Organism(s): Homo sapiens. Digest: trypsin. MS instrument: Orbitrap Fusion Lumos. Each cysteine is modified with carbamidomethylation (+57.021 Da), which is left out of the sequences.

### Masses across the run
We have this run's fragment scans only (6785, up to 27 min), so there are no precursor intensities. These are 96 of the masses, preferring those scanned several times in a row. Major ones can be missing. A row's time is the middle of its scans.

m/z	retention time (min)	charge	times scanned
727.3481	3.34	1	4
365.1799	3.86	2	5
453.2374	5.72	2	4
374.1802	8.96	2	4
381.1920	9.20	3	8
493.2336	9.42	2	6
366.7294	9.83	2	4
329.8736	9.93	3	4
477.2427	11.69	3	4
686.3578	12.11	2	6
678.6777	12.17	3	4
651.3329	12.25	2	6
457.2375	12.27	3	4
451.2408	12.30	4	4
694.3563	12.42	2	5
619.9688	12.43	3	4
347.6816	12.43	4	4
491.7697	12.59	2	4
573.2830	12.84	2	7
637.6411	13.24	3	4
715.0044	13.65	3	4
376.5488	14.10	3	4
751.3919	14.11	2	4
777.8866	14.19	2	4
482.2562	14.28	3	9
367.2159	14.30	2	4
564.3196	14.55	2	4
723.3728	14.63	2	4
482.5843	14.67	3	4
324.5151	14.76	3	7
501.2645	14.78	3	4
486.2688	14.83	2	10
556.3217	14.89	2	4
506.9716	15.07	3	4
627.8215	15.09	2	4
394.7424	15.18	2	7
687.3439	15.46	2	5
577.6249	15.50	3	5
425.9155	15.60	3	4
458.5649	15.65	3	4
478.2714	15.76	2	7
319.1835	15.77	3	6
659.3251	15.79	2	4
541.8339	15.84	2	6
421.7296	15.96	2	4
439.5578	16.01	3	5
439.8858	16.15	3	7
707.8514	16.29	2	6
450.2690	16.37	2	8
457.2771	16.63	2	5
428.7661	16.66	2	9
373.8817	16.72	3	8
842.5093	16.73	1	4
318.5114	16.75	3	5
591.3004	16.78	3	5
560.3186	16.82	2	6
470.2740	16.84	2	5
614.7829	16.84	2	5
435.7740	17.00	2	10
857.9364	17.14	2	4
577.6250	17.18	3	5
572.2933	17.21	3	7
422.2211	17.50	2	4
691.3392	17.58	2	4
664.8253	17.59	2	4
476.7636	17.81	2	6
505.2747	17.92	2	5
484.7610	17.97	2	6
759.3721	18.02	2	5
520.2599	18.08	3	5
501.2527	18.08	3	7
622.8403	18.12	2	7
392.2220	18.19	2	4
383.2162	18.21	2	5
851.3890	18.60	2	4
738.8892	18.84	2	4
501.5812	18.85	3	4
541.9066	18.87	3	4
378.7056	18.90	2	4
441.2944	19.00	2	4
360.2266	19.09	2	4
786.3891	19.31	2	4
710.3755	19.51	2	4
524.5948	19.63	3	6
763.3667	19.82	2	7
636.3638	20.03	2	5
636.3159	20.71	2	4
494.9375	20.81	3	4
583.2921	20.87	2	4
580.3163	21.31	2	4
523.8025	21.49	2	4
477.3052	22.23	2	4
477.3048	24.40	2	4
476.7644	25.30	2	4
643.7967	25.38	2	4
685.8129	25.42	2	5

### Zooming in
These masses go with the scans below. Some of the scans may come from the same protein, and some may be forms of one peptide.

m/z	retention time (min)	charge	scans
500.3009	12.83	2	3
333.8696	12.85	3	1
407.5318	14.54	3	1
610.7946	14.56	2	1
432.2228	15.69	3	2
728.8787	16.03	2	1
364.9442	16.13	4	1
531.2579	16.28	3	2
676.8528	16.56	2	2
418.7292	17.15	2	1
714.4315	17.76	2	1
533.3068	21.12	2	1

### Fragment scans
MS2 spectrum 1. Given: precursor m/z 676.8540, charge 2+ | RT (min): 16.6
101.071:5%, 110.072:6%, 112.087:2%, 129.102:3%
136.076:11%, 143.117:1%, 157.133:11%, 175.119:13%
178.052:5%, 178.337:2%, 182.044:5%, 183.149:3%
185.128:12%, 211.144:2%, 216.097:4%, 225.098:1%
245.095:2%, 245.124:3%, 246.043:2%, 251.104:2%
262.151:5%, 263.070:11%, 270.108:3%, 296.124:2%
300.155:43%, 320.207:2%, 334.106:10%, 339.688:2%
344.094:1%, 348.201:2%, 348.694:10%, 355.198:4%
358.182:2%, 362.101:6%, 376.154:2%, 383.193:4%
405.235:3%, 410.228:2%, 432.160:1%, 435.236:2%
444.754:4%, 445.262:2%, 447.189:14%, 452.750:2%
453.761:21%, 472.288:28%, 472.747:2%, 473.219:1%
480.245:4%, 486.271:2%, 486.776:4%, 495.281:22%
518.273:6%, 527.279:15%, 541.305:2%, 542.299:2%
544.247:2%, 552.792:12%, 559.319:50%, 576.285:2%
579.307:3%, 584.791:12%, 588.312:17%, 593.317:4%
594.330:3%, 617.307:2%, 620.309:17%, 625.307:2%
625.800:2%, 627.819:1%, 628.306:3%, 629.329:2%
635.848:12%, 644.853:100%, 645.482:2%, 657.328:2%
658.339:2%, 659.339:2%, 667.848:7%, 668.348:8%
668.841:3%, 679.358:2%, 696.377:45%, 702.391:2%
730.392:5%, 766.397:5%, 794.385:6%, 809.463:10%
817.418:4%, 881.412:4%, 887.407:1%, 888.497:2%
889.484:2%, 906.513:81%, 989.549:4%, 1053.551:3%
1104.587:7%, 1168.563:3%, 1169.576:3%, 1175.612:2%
Peak assignments:
m/z 175.119: y1 +R
m/z 262.151: y2 +S
m/z 472.288: y4 +PL
m/z 559.319: y5 +S
m/z 696.377: y6 +H
m/z 348.694: y6++
m/z 809.463: y7 +L
m/z 405.235: y7++
m/z 906.513: y8 +P
m/z 453.761: y8++
m/z 1053.551: y9 +M[Oxidation]
m/z 527.279: y9++
m/z 584.791: y10++ +D
m/z 620.309: y11++ +A
m/z 185.128: b2 +IA
m/z 300.155: b3 +D
m/z 447.189: b4 +M[Oxidation]
m/z 544.247: b5 +P
m/z 657.328: b6 +L
m/z 794.385: b7 +H
m/z 881.412: b8 +S
m/z 245.124: y2-NH3
m/z 541.305: y5-H2O
m/z 679.358: y6-NH3
m/z 339.688: y6-H2O++
m/z 888.497: y8-H2O
m/z 889.484: y8-NH3
m/z 444.754: y8-H2O++
m/z 989.549: y9-CH4SO
m/z 495.281: y9-CH4SO++
m/z 518.273: y9-H2O++
m/z 552.792: y10-CH4SO++
m/z 1175.612: y11-CH4SO
m/z 588.312: y11-CH4SO++
m/z 383.193: b4-CH4SO
m/z 480.245: b5-CH4SO
m/z 730.392: b7-CH4SO
m/z 817.418: b8-CH4SO
m/z 157.133: a2
m/z 629.329: a6
m/z 644.853: parent-CH4SO++
m/z 667.848: parent-H2O++
m/z 183.149: int PL-CO
m/z 211.144: int PL
m/z 225.098: int HS
m/z 245.095: int M[Oxidation]P
m/z 263.070: int DM[Oxidation]
m/z 334.106: int ADM[Oxidation]
m/z 348.201: int PLH
m/z 435.236: int PLHS
m/z 110.072: imm(H)
m/z 112.087: imm(R-NH3)
m/z 668.348: parent-H2O++ 13C
Peptide: IADM[Oxidation]PLHSPLSR - confident

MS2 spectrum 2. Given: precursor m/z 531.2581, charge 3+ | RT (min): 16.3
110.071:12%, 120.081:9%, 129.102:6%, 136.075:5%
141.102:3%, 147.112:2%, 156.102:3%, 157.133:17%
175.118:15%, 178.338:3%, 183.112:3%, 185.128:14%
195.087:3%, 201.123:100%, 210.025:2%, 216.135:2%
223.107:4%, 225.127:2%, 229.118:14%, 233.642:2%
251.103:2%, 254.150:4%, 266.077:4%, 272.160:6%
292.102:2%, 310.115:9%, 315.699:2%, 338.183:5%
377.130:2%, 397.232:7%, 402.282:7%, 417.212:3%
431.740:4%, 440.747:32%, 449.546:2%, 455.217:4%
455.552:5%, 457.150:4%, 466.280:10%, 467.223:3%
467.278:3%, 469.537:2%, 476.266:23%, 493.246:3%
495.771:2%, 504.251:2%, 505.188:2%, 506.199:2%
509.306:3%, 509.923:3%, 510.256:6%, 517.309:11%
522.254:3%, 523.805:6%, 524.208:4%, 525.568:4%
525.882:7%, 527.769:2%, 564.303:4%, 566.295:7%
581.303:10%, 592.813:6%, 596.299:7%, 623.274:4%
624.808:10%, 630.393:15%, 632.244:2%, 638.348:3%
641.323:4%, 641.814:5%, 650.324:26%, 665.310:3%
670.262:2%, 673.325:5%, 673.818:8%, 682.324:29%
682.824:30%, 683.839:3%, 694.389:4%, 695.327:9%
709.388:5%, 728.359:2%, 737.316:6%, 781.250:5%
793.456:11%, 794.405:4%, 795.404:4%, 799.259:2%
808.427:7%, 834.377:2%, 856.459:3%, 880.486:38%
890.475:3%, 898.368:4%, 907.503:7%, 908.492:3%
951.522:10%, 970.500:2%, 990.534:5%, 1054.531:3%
Peak assignments:
m/z 175.118: y1 +R
m/z 338.183: y2 +Y
m/z 466.280: y3 +K
m/z 233.642: y3++
m/z 581.303: y4 +D
m/z 694.389: y5 +L
m/z 808.427: y6 +N
m/z 907.503: y7 +V
m/z 1054.531: y8 +M[Oxidation]
m/z 527.769: y8++
m/z 596.299: y9++ +H
m/z 624.808: y10++ +G
m/z 682.324: y11++ +D
m/z 455.217: y11+++
m/z 229.118: b2 +DI
m/z 898.368: b8
m/z 225.127: y3-NH3++
m/z 890.475: y7-NH3
m/z 990.534: y8-CH4SO
m/z 495.771: y8-CH4SO++
m/z 564.303: y9-CH4SO++
m/z 592.813: y10-CH4SO++
m/z 650.324: y11-CH4SO++
m/z 673.325: y11-H2O++
m/z 673.818: y11-NH3++
m/z 834.377: b8-CH4SO
m/z 201.123: a2
m/z 509.923: parent-CH4SO+++
m/z 310.115: int DGH
m/z 457.150: int DGHM[Oxidation]
m/z 110.071: imm(H)
m/z 136.075: imm(Y)
m/z 455.552: y11+++ 13C
m/z 682.824: y11++ 13C
Peptide: DIDGHM[Oxidation]VNLDKYR - confident

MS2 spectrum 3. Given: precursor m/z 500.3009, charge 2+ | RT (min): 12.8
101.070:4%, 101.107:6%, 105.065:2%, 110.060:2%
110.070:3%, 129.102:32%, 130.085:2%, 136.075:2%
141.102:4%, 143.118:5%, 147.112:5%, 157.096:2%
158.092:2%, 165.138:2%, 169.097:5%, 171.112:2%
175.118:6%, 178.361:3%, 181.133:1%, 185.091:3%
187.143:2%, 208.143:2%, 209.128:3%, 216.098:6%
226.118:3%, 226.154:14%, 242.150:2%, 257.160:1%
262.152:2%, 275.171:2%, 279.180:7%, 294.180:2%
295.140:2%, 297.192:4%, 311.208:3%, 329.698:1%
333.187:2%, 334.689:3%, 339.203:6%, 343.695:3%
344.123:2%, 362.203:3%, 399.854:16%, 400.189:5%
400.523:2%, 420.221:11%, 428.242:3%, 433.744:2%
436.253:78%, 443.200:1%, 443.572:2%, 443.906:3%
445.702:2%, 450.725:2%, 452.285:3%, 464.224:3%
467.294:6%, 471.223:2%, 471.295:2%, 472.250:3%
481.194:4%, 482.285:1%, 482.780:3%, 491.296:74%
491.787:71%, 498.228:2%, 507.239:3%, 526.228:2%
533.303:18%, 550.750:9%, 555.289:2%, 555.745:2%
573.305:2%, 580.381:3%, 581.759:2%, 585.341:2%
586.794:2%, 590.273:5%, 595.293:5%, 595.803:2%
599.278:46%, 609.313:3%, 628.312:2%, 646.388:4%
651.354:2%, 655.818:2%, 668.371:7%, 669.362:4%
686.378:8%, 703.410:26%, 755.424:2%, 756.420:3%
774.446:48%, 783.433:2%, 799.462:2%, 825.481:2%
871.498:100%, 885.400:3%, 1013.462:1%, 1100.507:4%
Peak assignments:
m/z 175.118: y1 +R
m/z 262.152: y2 +S
m/z 333.187: y3 +A
m/z 420.221: y4 +S
m/z 533.303: y5 +I
m/z 646.388: y6 +L
m/z 703.410: y7 +G
m/z 774.446: y8 +A
m/z 871.498: y9 +P
m/z 436.253: y9++
m/z 226.154: b2 +KP
m/z 297.192: b3 +A
m/z 467.294: b5 +GL
m/z 580.381: b6 +I
m/z 825.481: b9 +SAS
m/z 158.092: y1-NH3
m/z 686.378: y7-NH3
m/z 343.695: y7-NH3++
m/z 208.143: b2-H2O
m/z 209.128: b2-NH3
m/z 279.180: b3-H2O
m/z 101.107: a1
m/z 491.296: parent-H2O++
m/z 491.787: parent-NH3++
m/z 141.102: int PA-CO
m/z 143.118: int GL-CO
m/z 169.097: int PA
m/z 171.112: int GL
m/z 226.118: int PAG
m/z 242.150: int AGL
m/z 339.203: int PAGL
m/z 452.285: int PAGLI
Peptide: KPAGLISASR - confident
Probably co-isolated: SQKQITIPSQEQEHSQK, 4+, precursor 499.76. Ions: y1 147.112, b2 216.098, y2 275.171, y3 362.203, b4 472.250, b7 799.462, y7 885.400, y8 1013.462

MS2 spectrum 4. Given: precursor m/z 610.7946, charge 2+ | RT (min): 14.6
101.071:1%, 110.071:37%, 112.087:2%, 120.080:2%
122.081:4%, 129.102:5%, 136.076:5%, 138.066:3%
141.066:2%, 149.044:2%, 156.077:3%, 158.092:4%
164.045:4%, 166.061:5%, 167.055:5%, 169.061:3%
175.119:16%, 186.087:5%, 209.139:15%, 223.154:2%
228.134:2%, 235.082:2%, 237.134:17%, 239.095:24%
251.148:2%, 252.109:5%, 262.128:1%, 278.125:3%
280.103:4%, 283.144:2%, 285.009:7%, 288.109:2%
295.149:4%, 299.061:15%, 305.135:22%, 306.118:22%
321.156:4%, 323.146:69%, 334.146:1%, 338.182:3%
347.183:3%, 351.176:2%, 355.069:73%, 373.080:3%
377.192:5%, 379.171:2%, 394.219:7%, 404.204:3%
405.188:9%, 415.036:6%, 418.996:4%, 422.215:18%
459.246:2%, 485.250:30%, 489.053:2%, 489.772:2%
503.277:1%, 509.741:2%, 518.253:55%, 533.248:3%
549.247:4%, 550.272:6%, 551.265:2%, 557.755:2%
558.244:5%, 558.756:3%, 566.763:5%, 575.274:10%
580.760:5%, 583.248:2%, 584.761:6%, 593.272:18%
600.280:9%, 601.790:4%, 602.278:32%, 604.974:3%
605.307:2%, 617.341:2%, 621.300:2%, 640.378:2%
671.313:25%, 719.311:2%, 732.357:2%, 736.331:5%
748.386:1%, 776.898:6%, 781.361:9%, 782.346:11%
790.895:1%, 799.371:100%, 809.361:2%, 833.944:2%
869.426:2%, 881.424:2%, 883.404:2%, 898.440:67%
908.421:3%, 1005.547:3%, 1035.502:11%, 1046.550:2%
Peak assignments:
m/z 175.119: y1 +R
m/z 338.182: y2 +Y
m/z 485.250: y3 +F
m/z 600.280: y4 +D
m/z 671.313: y5 +A
m/z 799.371: y6 +Q
m/z 898.440: y7 +V
m/z 1035.502: y8 +H
m/z 518.253: y8++
m/z 575.274: y9++ +N
m/z 186.087: b2 +AN
m/z 323.146: b3 +H
m/z 422.215: b4 +V
m/z 550.272: b5 +Q
m/z 736.331: b7 +AD
m/z 883.404: b8 +F
m/z 321.156: y2-NH3
m/z 583.248: y4-NH3
m/z 781.361: y6-H2O
m/z 782.346: y6-NH3
m/z 509.741: y8-NH3++
m/z 566.763: y9-NH3++
m/z 169.061: b2-NH3
m/z 305.135: b3-H2O
m/z 306.118: b3-NH3
m/z 404.204: b4-H2O
m/z 405.188: b4-NH3
m/z 533.248: b5-NH3
m/z 719.311: b7-NH3
m/z 158.092: a2
m/z 295.149: a3
m/z 394.219: a4
m/z 601.790: parent-H2O++
m/z 602.278: parent-NH3++
m/z 209.139: int HV-CO
m/z 228.134: int VQ
m/z 237.134: int HV
m/z 252.109: int NH
m/z 351.176: int NHV
m/z 101.071: imm(Q)
m/z 110.071: imm(H)
m/z 112.087: imm(R-NH3)
m/z 120.080: imm(F)
m/z 136.076: imm(Y)
Peptide: ANHVQADFYR - confident

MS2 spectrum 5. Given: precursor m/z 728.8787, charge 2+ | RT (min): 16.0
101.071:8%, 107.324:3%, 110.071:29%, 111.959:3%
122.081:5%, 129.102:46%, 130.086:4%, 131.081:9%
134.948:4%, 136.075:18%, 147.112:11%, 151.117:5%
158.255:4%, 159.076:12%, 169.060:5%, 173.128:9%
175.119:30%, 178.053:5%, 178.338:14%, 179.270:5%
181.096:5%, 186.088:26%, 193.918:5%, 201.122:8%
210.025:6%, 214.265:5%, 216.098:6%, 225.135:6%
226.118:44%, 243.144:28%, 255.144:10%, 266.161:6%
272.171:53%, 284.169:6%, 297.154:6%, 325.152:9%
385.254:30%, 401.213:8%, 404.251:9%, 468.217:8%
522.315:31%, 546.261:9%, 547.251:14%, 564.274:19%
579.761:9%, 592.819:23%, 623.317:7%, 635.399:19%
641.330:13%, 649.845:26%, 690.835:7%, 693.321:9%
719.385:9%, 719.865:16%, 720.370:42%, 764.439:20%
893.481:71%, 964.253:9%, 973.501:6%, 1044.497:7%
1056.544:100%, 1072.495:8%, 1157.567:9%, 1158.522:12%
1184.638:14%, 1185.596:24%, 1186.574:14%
Peak assignments:
m/z 175.119: y1 +R
m/z 272.171: y2 +P
m/z 385.254: y3 +L
m/z 522.315: y4 +H
m/z 635.399: y5 +I
m/z 764.439: y6 +E
m/z 893.481: y7 +E
m/z 1056.544: y8 +Y
m/z 1184.638: y9 +K
m/z 592.819: y9++
m/z 649.845: y10++ +N
m/z 159.076: b2 +SA
m/z 401.213: b4 +NK
m/z 564.274: b5 +Y
m/z 693.321: b6 +E
m/z 1072.495: b9 +EIH
m/z 1185.596: b10 +L
m/z 255.144: y2-NH3
m/z 641.330: y10-NH3++
m/z 546.261: b5-H2O
m/z 547.251: b5-NH3
m/z 131.081: a2
m/z 719.865: parent-H2O++
m/z 720.370: parent-NH3++
m/z 186.088: int AN
m/z 243.144: int NK
m/z 110.071: imm(H)
m/z 136.075: imm(Y)
Peptide: SANKYEEIHLPR - confident

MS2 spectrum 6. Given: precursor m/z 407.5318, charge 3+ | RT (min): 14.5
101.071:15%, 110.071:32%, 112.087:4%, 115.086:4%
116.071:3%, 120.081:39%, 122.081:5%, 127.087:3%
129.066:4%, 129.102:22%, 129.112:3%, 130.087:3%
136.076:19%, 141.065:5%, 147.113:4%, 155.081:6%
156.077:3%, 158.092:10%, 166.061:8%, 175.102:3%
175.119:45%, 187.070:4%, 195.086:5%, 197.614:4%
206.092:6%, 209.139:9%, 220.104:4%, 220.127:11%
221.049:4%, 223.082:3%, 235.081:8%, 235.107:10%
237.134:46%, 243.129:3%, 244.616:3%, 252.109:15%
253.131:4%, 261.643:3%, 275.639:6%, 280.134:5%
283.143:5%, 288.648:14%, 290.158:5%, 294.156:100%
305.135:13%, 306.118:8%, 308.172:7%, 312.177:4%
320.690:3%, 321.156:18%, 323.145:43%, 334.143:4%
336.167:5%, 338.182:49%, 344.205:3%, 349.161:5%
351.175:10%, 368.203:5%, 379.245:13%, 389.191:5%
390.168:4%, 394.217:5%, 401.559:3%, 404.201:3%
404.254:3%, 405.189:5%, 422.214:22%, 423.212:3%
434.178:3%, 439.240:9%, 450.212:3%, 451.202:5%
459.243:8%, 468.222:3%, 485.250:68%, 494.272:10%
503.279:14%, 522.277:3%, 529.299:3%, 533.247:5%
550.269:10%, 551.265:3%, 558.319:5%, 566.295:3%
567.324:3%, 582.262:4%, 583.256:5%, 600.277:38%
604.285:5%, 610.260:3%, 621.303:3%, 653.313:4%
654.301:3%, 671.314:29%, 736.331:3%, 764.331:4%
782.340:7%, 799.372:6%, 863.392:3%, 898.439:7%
The same neutral mass as scan 4, in a different charge state and at about the same time. Recurring here: scan 4's b7, y1, y2, y3, y4, y5, y6 and y7.
Peak assignments:
m/z 175.119: y1 +R
m/z 338.182: y2 +Y
m/z 485.250: y3 +F
m/z 243.129: y3++
m/z 600.277: y4 +D
m/z 671.314: y5 +A
m/z 799.372: y6 +Q
m/z 898.439: y7 +V
m/z 323.145: b3 +ANH
m/z 422.214: b4 +V
m/z 550.269: b5 +Q
m/z 275.639: b5++
m/z 736.331: b7 +AD
m/z 321.156: y2-NH3
m/z 468.222: y3-NH3
m/z 582.262: y4-H2O
m/z 782.340: y6-NH3
m/z 305.135: b3-H2O
m/z 306.118: b3-NH3
m/z 404.201: b4-H2O
m/z 405.189: b4-NH3
m/z 533.247: b5-NH3
m/z 604.285: b6-NH3
m/z 158.092: a2
m/z 394.217: a4
m/z 522.277: a5
m/z 187.070: int AD
m/z 209.139: int HV-CO
m/z 237.134: int HV
m/z 252.109: int NH
m/z 351.175: int NHV
m/z 101.071: imm(Q)
m/z 110.071: imm(H)
m/z 112.087: imm(R-NH3)
m/z 120.081: imm(F)
m/z 129.112: imm(R)
m/z 136.076: imm(Y)
Peptide: ANHVQADFYR - confident

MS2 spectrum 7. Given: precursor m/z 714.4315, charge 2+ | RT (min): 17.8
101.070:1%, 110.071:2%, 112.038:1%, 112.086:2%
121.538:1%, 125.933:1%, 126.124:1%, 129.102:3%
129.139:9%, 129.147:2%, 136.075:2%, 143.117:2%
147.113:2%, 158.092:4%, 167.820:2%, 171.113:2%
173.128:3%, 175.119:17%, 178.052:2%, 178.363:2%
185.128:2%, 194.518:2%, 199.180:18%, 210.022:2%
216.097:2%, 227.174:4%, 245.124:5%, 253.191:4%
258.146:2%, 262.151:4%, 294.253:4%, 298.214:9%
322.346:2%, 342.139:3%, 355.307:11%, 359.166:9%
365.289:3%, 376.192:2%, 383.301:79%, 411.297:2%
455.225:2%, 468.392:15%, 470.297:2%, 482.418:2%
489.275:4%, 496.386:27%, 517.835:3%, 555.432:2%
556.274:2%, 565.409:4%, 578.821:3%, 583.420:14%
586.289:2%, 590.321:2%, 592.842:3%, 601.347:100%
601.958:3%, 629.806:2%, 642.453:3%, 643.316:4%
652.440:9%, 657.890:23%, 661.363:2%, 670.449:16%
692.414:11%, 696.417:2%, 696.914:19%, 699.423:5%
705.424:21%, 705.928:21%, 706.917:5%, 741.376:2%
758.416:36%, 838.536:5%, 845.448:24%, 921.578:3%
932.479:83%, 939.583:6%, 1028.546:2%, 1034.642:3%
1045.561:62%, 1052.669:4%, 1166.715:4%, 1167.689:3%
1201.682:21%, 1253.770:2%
Peak assignments: no assignments
Peptide: not identified

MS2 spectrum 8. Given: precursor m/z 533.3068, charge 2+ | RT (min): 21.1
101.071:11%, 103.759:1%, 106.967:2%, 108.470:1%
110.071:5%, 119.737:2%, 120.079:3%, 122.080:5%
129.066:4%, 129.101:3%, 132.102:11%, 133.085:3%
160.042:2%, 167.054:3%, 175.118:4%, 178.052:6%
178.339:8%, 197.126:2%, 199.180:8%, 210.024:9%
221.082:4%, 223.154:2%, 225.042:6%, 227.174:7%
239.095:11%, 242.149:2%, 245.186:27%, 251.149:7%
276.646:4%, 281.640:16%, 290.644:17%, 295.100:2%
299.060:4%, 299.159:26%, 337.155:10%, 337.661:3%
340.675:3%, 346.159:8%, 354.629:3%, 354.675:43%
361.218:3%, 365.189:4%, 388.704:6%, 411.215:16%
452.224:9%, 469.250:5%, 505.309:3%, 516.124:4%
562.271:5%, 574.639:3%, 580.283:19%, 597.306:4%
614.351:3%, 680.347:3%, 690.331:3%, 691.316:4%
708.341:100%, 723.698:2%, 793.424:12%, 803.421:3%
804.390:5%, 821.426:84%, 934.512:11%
Peak assignments: no assignments
Peptide: no peptide assigned

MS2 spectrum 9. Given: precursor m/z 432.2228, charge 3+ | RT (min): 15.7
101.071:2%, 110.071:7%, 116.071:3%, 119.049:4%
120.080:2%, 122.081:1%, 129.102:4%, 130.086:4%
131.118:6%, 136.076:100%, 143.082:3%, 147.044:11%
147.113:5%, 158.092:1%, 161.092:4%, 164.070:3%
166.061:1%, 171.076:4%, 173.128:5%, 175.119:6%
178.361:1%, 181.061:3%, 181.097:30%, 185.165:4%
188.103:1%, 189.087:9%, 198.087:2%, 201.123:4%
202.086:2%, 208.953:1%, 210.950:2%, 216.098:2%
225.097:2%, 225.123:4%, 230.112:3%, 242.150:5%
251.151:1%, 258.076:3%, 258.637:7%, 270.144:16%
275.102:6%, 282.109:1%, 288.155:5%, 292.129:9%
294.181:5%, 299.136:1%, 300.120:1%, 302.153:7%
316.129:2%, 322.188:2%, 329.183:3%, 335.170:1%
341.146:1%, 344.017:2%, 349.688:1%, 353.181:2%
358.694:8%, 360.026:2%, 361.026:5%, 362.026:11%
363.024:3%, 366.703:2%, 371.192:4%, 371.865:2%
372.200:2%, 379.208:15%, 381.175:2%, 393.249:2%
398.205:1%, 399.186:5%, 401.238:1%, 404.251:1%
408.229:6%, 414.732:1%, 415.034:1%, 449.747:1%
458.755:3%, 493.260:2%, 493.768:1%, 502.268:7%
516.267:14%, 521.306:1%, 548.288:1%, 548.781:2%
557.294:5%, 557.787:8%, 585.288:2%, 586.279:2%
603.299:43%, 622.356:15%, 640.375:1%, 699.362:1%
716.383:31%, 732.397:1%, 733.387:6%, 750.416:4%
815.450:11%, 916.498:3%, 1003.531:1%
Peak assignments:
m/z 175.119: y1 +R
m/z 322.188: y2 +F
m/z 379.208: y3 +G
m/z 516.267: y4 +H
m/z 258.637: y4++
m/z 603.299: y5 +S
m/z 302.153: y5++
m/z 716.383: y6 +I
m/z 358.694: y6++
m/z 815.450: y7 +V
m/z 408.229: y7++
m/z 916.498: y8 +T
m/z 458.755: y8++
m/z 1003.531: y9 +S
m/z 502.268: y9++
m/z 292.129: b2 +YQ
m/z 158.092: y1-NH3
m/z 585.288: y5-H2O
m/z 699.362: y6-NH3
m/z 349.688: y6-H2O++
m/z 449.747: y8-H2O++
m/z 493.260: y9-H2O++
m/z 557.294: y10-H2O++
m/z 557.787: y10-NH3++
m/z 275.102: b2-NH3
m/z 161.092: int ST-CO
m/z 171.076: int ST-H2O
m/z 173.128: int TV-CO
m/z 188.103: int QS-CO
m/z 189.087: int ST
m/z 198.087: int QS-H2O
m/z 201.123: int TV
m/z 216.098: int QS
m/z 225.097: int SH
m/z 270.144: int STV-H2O
m/z 288.155: int STV
m/z 401.238: int STVI
m/z 101.071: imm(Q)
m/z 110.071: imm(H)
m/z 120.080: imm(F)
m/z 136.076: imm(Y)
Peptide: YQSTVISHGFR - confident

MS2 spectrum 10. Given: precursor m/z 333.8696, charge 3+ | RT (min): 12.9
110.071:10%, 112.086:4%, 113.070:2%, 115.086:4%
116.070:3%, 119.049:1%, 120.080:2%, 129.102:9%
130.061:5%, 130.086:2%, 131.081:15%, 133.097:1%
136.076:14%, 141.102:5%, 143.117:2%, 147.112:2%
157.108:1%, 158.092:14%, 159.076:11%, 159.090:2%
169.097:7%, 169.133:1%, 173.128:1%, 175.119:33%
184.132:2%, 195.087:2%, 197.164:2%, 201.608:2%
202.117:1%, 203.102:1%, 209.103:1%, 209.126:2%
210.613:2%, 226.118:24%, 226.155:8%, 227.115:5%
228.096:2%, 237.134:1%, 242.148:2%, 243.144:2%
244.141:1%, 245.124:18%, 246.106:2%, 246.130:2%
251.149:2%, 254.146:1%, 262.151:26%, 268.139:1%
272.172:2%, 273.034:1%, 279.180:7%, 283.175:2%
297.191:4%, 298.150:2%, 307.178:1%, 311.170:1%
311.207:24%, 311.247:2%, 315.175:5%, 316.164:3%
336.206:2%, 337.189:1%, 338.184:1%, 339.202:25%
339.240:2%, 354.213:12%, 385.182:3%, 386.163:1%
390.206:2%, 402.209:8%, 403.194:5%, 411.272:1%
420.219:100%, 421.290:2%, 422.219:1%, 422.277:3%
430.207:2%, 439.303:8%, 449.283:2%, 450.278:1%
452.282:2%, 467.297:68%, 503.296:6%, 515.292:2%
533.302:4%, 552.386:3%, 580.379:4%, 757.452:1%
The same neutral mass as scan 3, in a different charge state and at about the same time. The peaks in common include that scan's b2, b3, b5, b6, y1, y2, y4 and y5.
Peak assignments:
m/z 175.119: y1 +R
m/z 262.151: y2 +S
m/z 420.219: y4 +SA
m/z 210.613: y4++
m/z 533.302: y5 +I
m/z 226.155: b2 +KP
m/z 297.191: b3 +A
m/z 354.213: b4 +G
m/z 467.297: b5 +L
m/z 580.379: b6 +I
m/z 157.108: y1-H2O
m/z 158.092: y1-NH3
m/z 244.141: y2-H2O
m/z 245.124: y2-NH3
m/z 315.175: y3-H2O
m/z 316.164: y3-NH3
m/z 402.209: y4-H2O
m/z 403.194: y4-NH3
m/z 201.608: y4-H2O++
m/z 515.292: y5-H2O
m/z 209.126: b2-NH3
m/z 279.180: b3-H2O
m/z 336.206: b4-H2O
m/z 337.189: b4-NH3
m/z 169.097: b4-NH3++
m/z 449.283: b5-H2O
m/z 439.303: a5
m/z 552.386: a6
m/z 131.081: int SA-CO
m/z 159.076: int SA
m/z 226.118: int PAG
m/z 228.096: int SAS-H2O
m/z 242.148: int AGL
m/z 246.106: int SAS
m/z 339.202: int PAGL
m/z 112.086: imm(R-NH3)
Peptide: KPAGLISASR - confident

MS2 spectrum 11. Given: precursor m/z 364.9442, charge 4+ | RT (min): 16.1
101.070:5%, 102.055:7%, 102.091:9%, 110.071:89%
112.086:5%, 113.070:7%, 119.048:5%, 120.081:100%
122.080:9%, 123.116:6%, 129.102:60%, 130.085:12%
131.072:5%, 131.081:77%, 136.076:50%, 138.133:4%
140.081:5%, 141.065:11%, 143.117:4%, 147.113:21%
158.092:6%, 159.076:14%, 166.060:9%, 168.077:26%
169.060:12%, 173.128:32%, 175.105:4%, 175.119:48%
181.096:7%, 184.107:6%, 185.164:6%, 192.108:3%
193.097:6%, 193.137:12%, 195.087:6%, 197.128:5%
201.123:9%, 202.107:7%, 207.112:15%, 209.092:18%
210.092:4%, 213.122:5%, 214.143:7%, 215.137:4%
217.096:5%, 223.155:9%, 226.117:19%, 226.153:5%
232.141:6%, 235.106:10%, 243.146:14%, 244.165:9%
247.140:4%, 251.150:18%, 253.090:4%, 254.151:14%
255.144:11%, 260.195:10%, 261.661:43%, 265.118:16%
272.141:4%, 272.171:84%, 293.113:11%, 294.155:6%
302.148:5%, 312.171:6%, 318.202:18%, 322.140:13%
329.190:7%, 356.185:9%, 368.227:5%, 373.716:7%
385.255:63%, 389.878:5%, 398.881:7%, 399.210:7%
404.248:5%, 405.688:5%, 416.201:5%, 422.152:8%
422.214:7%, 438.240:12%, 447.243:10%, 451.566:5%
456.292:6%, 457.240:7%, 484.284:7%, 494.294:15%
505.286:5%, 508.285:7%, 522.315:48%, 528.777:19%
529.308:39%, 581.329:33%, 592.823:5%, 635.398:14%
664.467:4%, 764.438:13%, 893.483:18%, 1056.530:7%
Same neutral mass as scan 5, at another charge and at about the same time. Recurring here: scan 5's y1, y2, y3, y4, y5, y6, y7 and y9++.
Peak assignments:
m/z 175.119: y1 +R
m/z 272.171: y2 +P
m/z 385.255: y3 +L
m/z 522.315: y4 +H
m/z 261.661: y4++
m/z 635.398: y5 +I
m/z 318.202: y5++
m/z 764.438: y6 +E
m/z 893.483: y7 +E
m/z 447.243: y7++
m/z 528.777: y8++ +Y
m/z 592.823: y9++ +K
m/z 457.240: y11+++ +AN
m/z 159.076: b2 +SA
m/z 158.092: y1-NH3
m/z 255.144: y2-NH3
m/z 368.227: y3-NH3
m/z 505.286: y4-NH3
m/z 373.716: y6-H2O++
m/z 438.240: y7-H2O++
m/z 141.065: b2-H2O
m/z 131.081: a2
m/z 223.155: int IH-CO
m/z 243.146: int NK
m/z 251.150: int IH
m/z 265.118: int YE-CO
m/z 293.113: int YE
m/z 422.152: int YEE
m/z 102.055: imm(E)
m/z 110.071: imm(H)
m/z 112.086: imm(R-NH3)
m/z 136.076: imm(Y)
Peptide: SANKYEEIHLPR - confident

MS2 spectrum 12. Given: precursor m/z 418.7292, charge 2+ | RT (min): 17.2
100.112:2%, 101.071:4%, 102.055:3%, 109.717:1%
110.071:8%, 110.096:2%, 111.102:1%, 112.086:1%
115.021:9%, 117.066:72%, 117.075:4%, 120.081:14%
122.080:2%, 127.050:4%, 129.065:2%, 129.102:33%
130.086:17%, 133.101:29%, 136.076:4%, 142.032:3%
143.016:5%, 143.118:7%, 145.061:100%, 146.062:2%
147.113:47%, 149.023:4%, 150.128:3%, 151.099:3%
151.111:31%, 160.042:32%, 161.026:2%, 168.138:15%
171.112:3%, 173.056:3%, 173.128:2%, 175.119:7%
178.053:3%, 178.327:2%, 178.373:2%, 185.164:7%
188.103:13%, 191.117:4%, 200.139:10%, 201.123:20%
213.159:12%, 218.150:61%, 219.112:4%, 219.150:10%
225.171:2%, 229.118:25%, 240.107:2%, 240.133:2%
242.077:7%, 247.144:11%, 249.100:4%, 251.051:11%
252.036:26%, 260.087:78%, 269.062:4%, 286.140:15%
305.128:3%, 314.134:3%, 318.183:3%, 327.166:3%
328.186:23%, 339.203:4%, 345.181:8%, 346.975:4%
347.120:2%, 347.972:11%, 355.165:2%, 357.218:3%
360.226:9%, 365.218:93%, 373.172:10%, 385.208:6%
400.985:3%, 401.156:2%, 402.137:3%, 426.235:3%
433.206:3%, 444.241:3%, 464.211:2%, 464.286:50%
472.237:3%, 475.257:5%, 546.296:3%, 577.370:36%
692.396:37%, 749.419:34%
Peak assignments:
m/z 147.113: y1 +K
m/z 218.150: y2 +A
m/z 365.218: y3 +F
m/z 464.286: y4 +V
m/z 577.370: y5 +L
m/z 692.396: y6 +D
m/z 749.419: y7 +G
m/z 145.061: b2 +SG
m/z 260.087: b3 +D
m/z 373.172: b4 +L
m/z 472.237: b5 +V
m/z 129.102: y1-H2O
m/z 130.086: y1-NH3
m/z 200.139: y2-H2O
m/z 201.123: y2-NH3
m/z 127.050: b2-H2O
m/z 242.077: b3-H2O
m/z 117.066: a2
m/z 444.241: a5
m/z 173.056: int GD
m/z 185.164: int LV-CO
m/z 191.117: int FA-CO
m/z 213.159: int LV
m/z 219.112: int FA
m/z 219.150: int VF-CO
m/z 229.118: int DL
m/z 247.144: int VF
m/z 286.140: int GDL
m/z 318.183: int VFA
m/z 328.186: int DLV
m/z 360.226: int LVF
m/z 385.208: int GDLV
m/z 475.257: int DLVF
m/z 120.081: imm(F)
m/z 146.062: b2 13C
Peptide: SGDLVFAK - confident

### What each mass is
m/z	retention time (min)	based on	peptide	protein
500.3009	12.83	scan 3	KPAGLISASR	H1-6
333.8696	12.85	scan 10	KPAGLISASR	H1-6
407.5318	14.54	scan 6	ANHVQADFYR	CFAP90
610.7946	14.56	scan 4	ANHVQADFYR	CFAP90
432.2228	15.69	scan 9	YQSTVISHGFR	SPMIP10
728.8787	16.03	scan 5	SANKYEEIHLPR	SPMIP10
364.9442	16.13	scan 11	SANKYEEIHLPR	SPMIP10
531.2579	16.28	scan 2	DIDGHM[Oxidation]VNLDKYR	GPX4
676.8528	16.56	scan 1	IADM[Oxidation]PLHSPLSR	SPMIP10
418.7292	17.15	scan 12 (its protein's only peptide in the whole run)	SGDLVFAK	HDGFL1 (rests on one peptide)
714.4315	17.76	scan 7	unlabelled	-
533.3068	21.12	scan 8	unlabelled	-

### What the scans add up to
- Scans 1, 5, 9 and 11: 3 peptides of Sperm-associated microtubule inner protein 10 (SPMIP10, Q6ZNM6). These scans cover residues 26-37 and 108-130 of its 134 residues.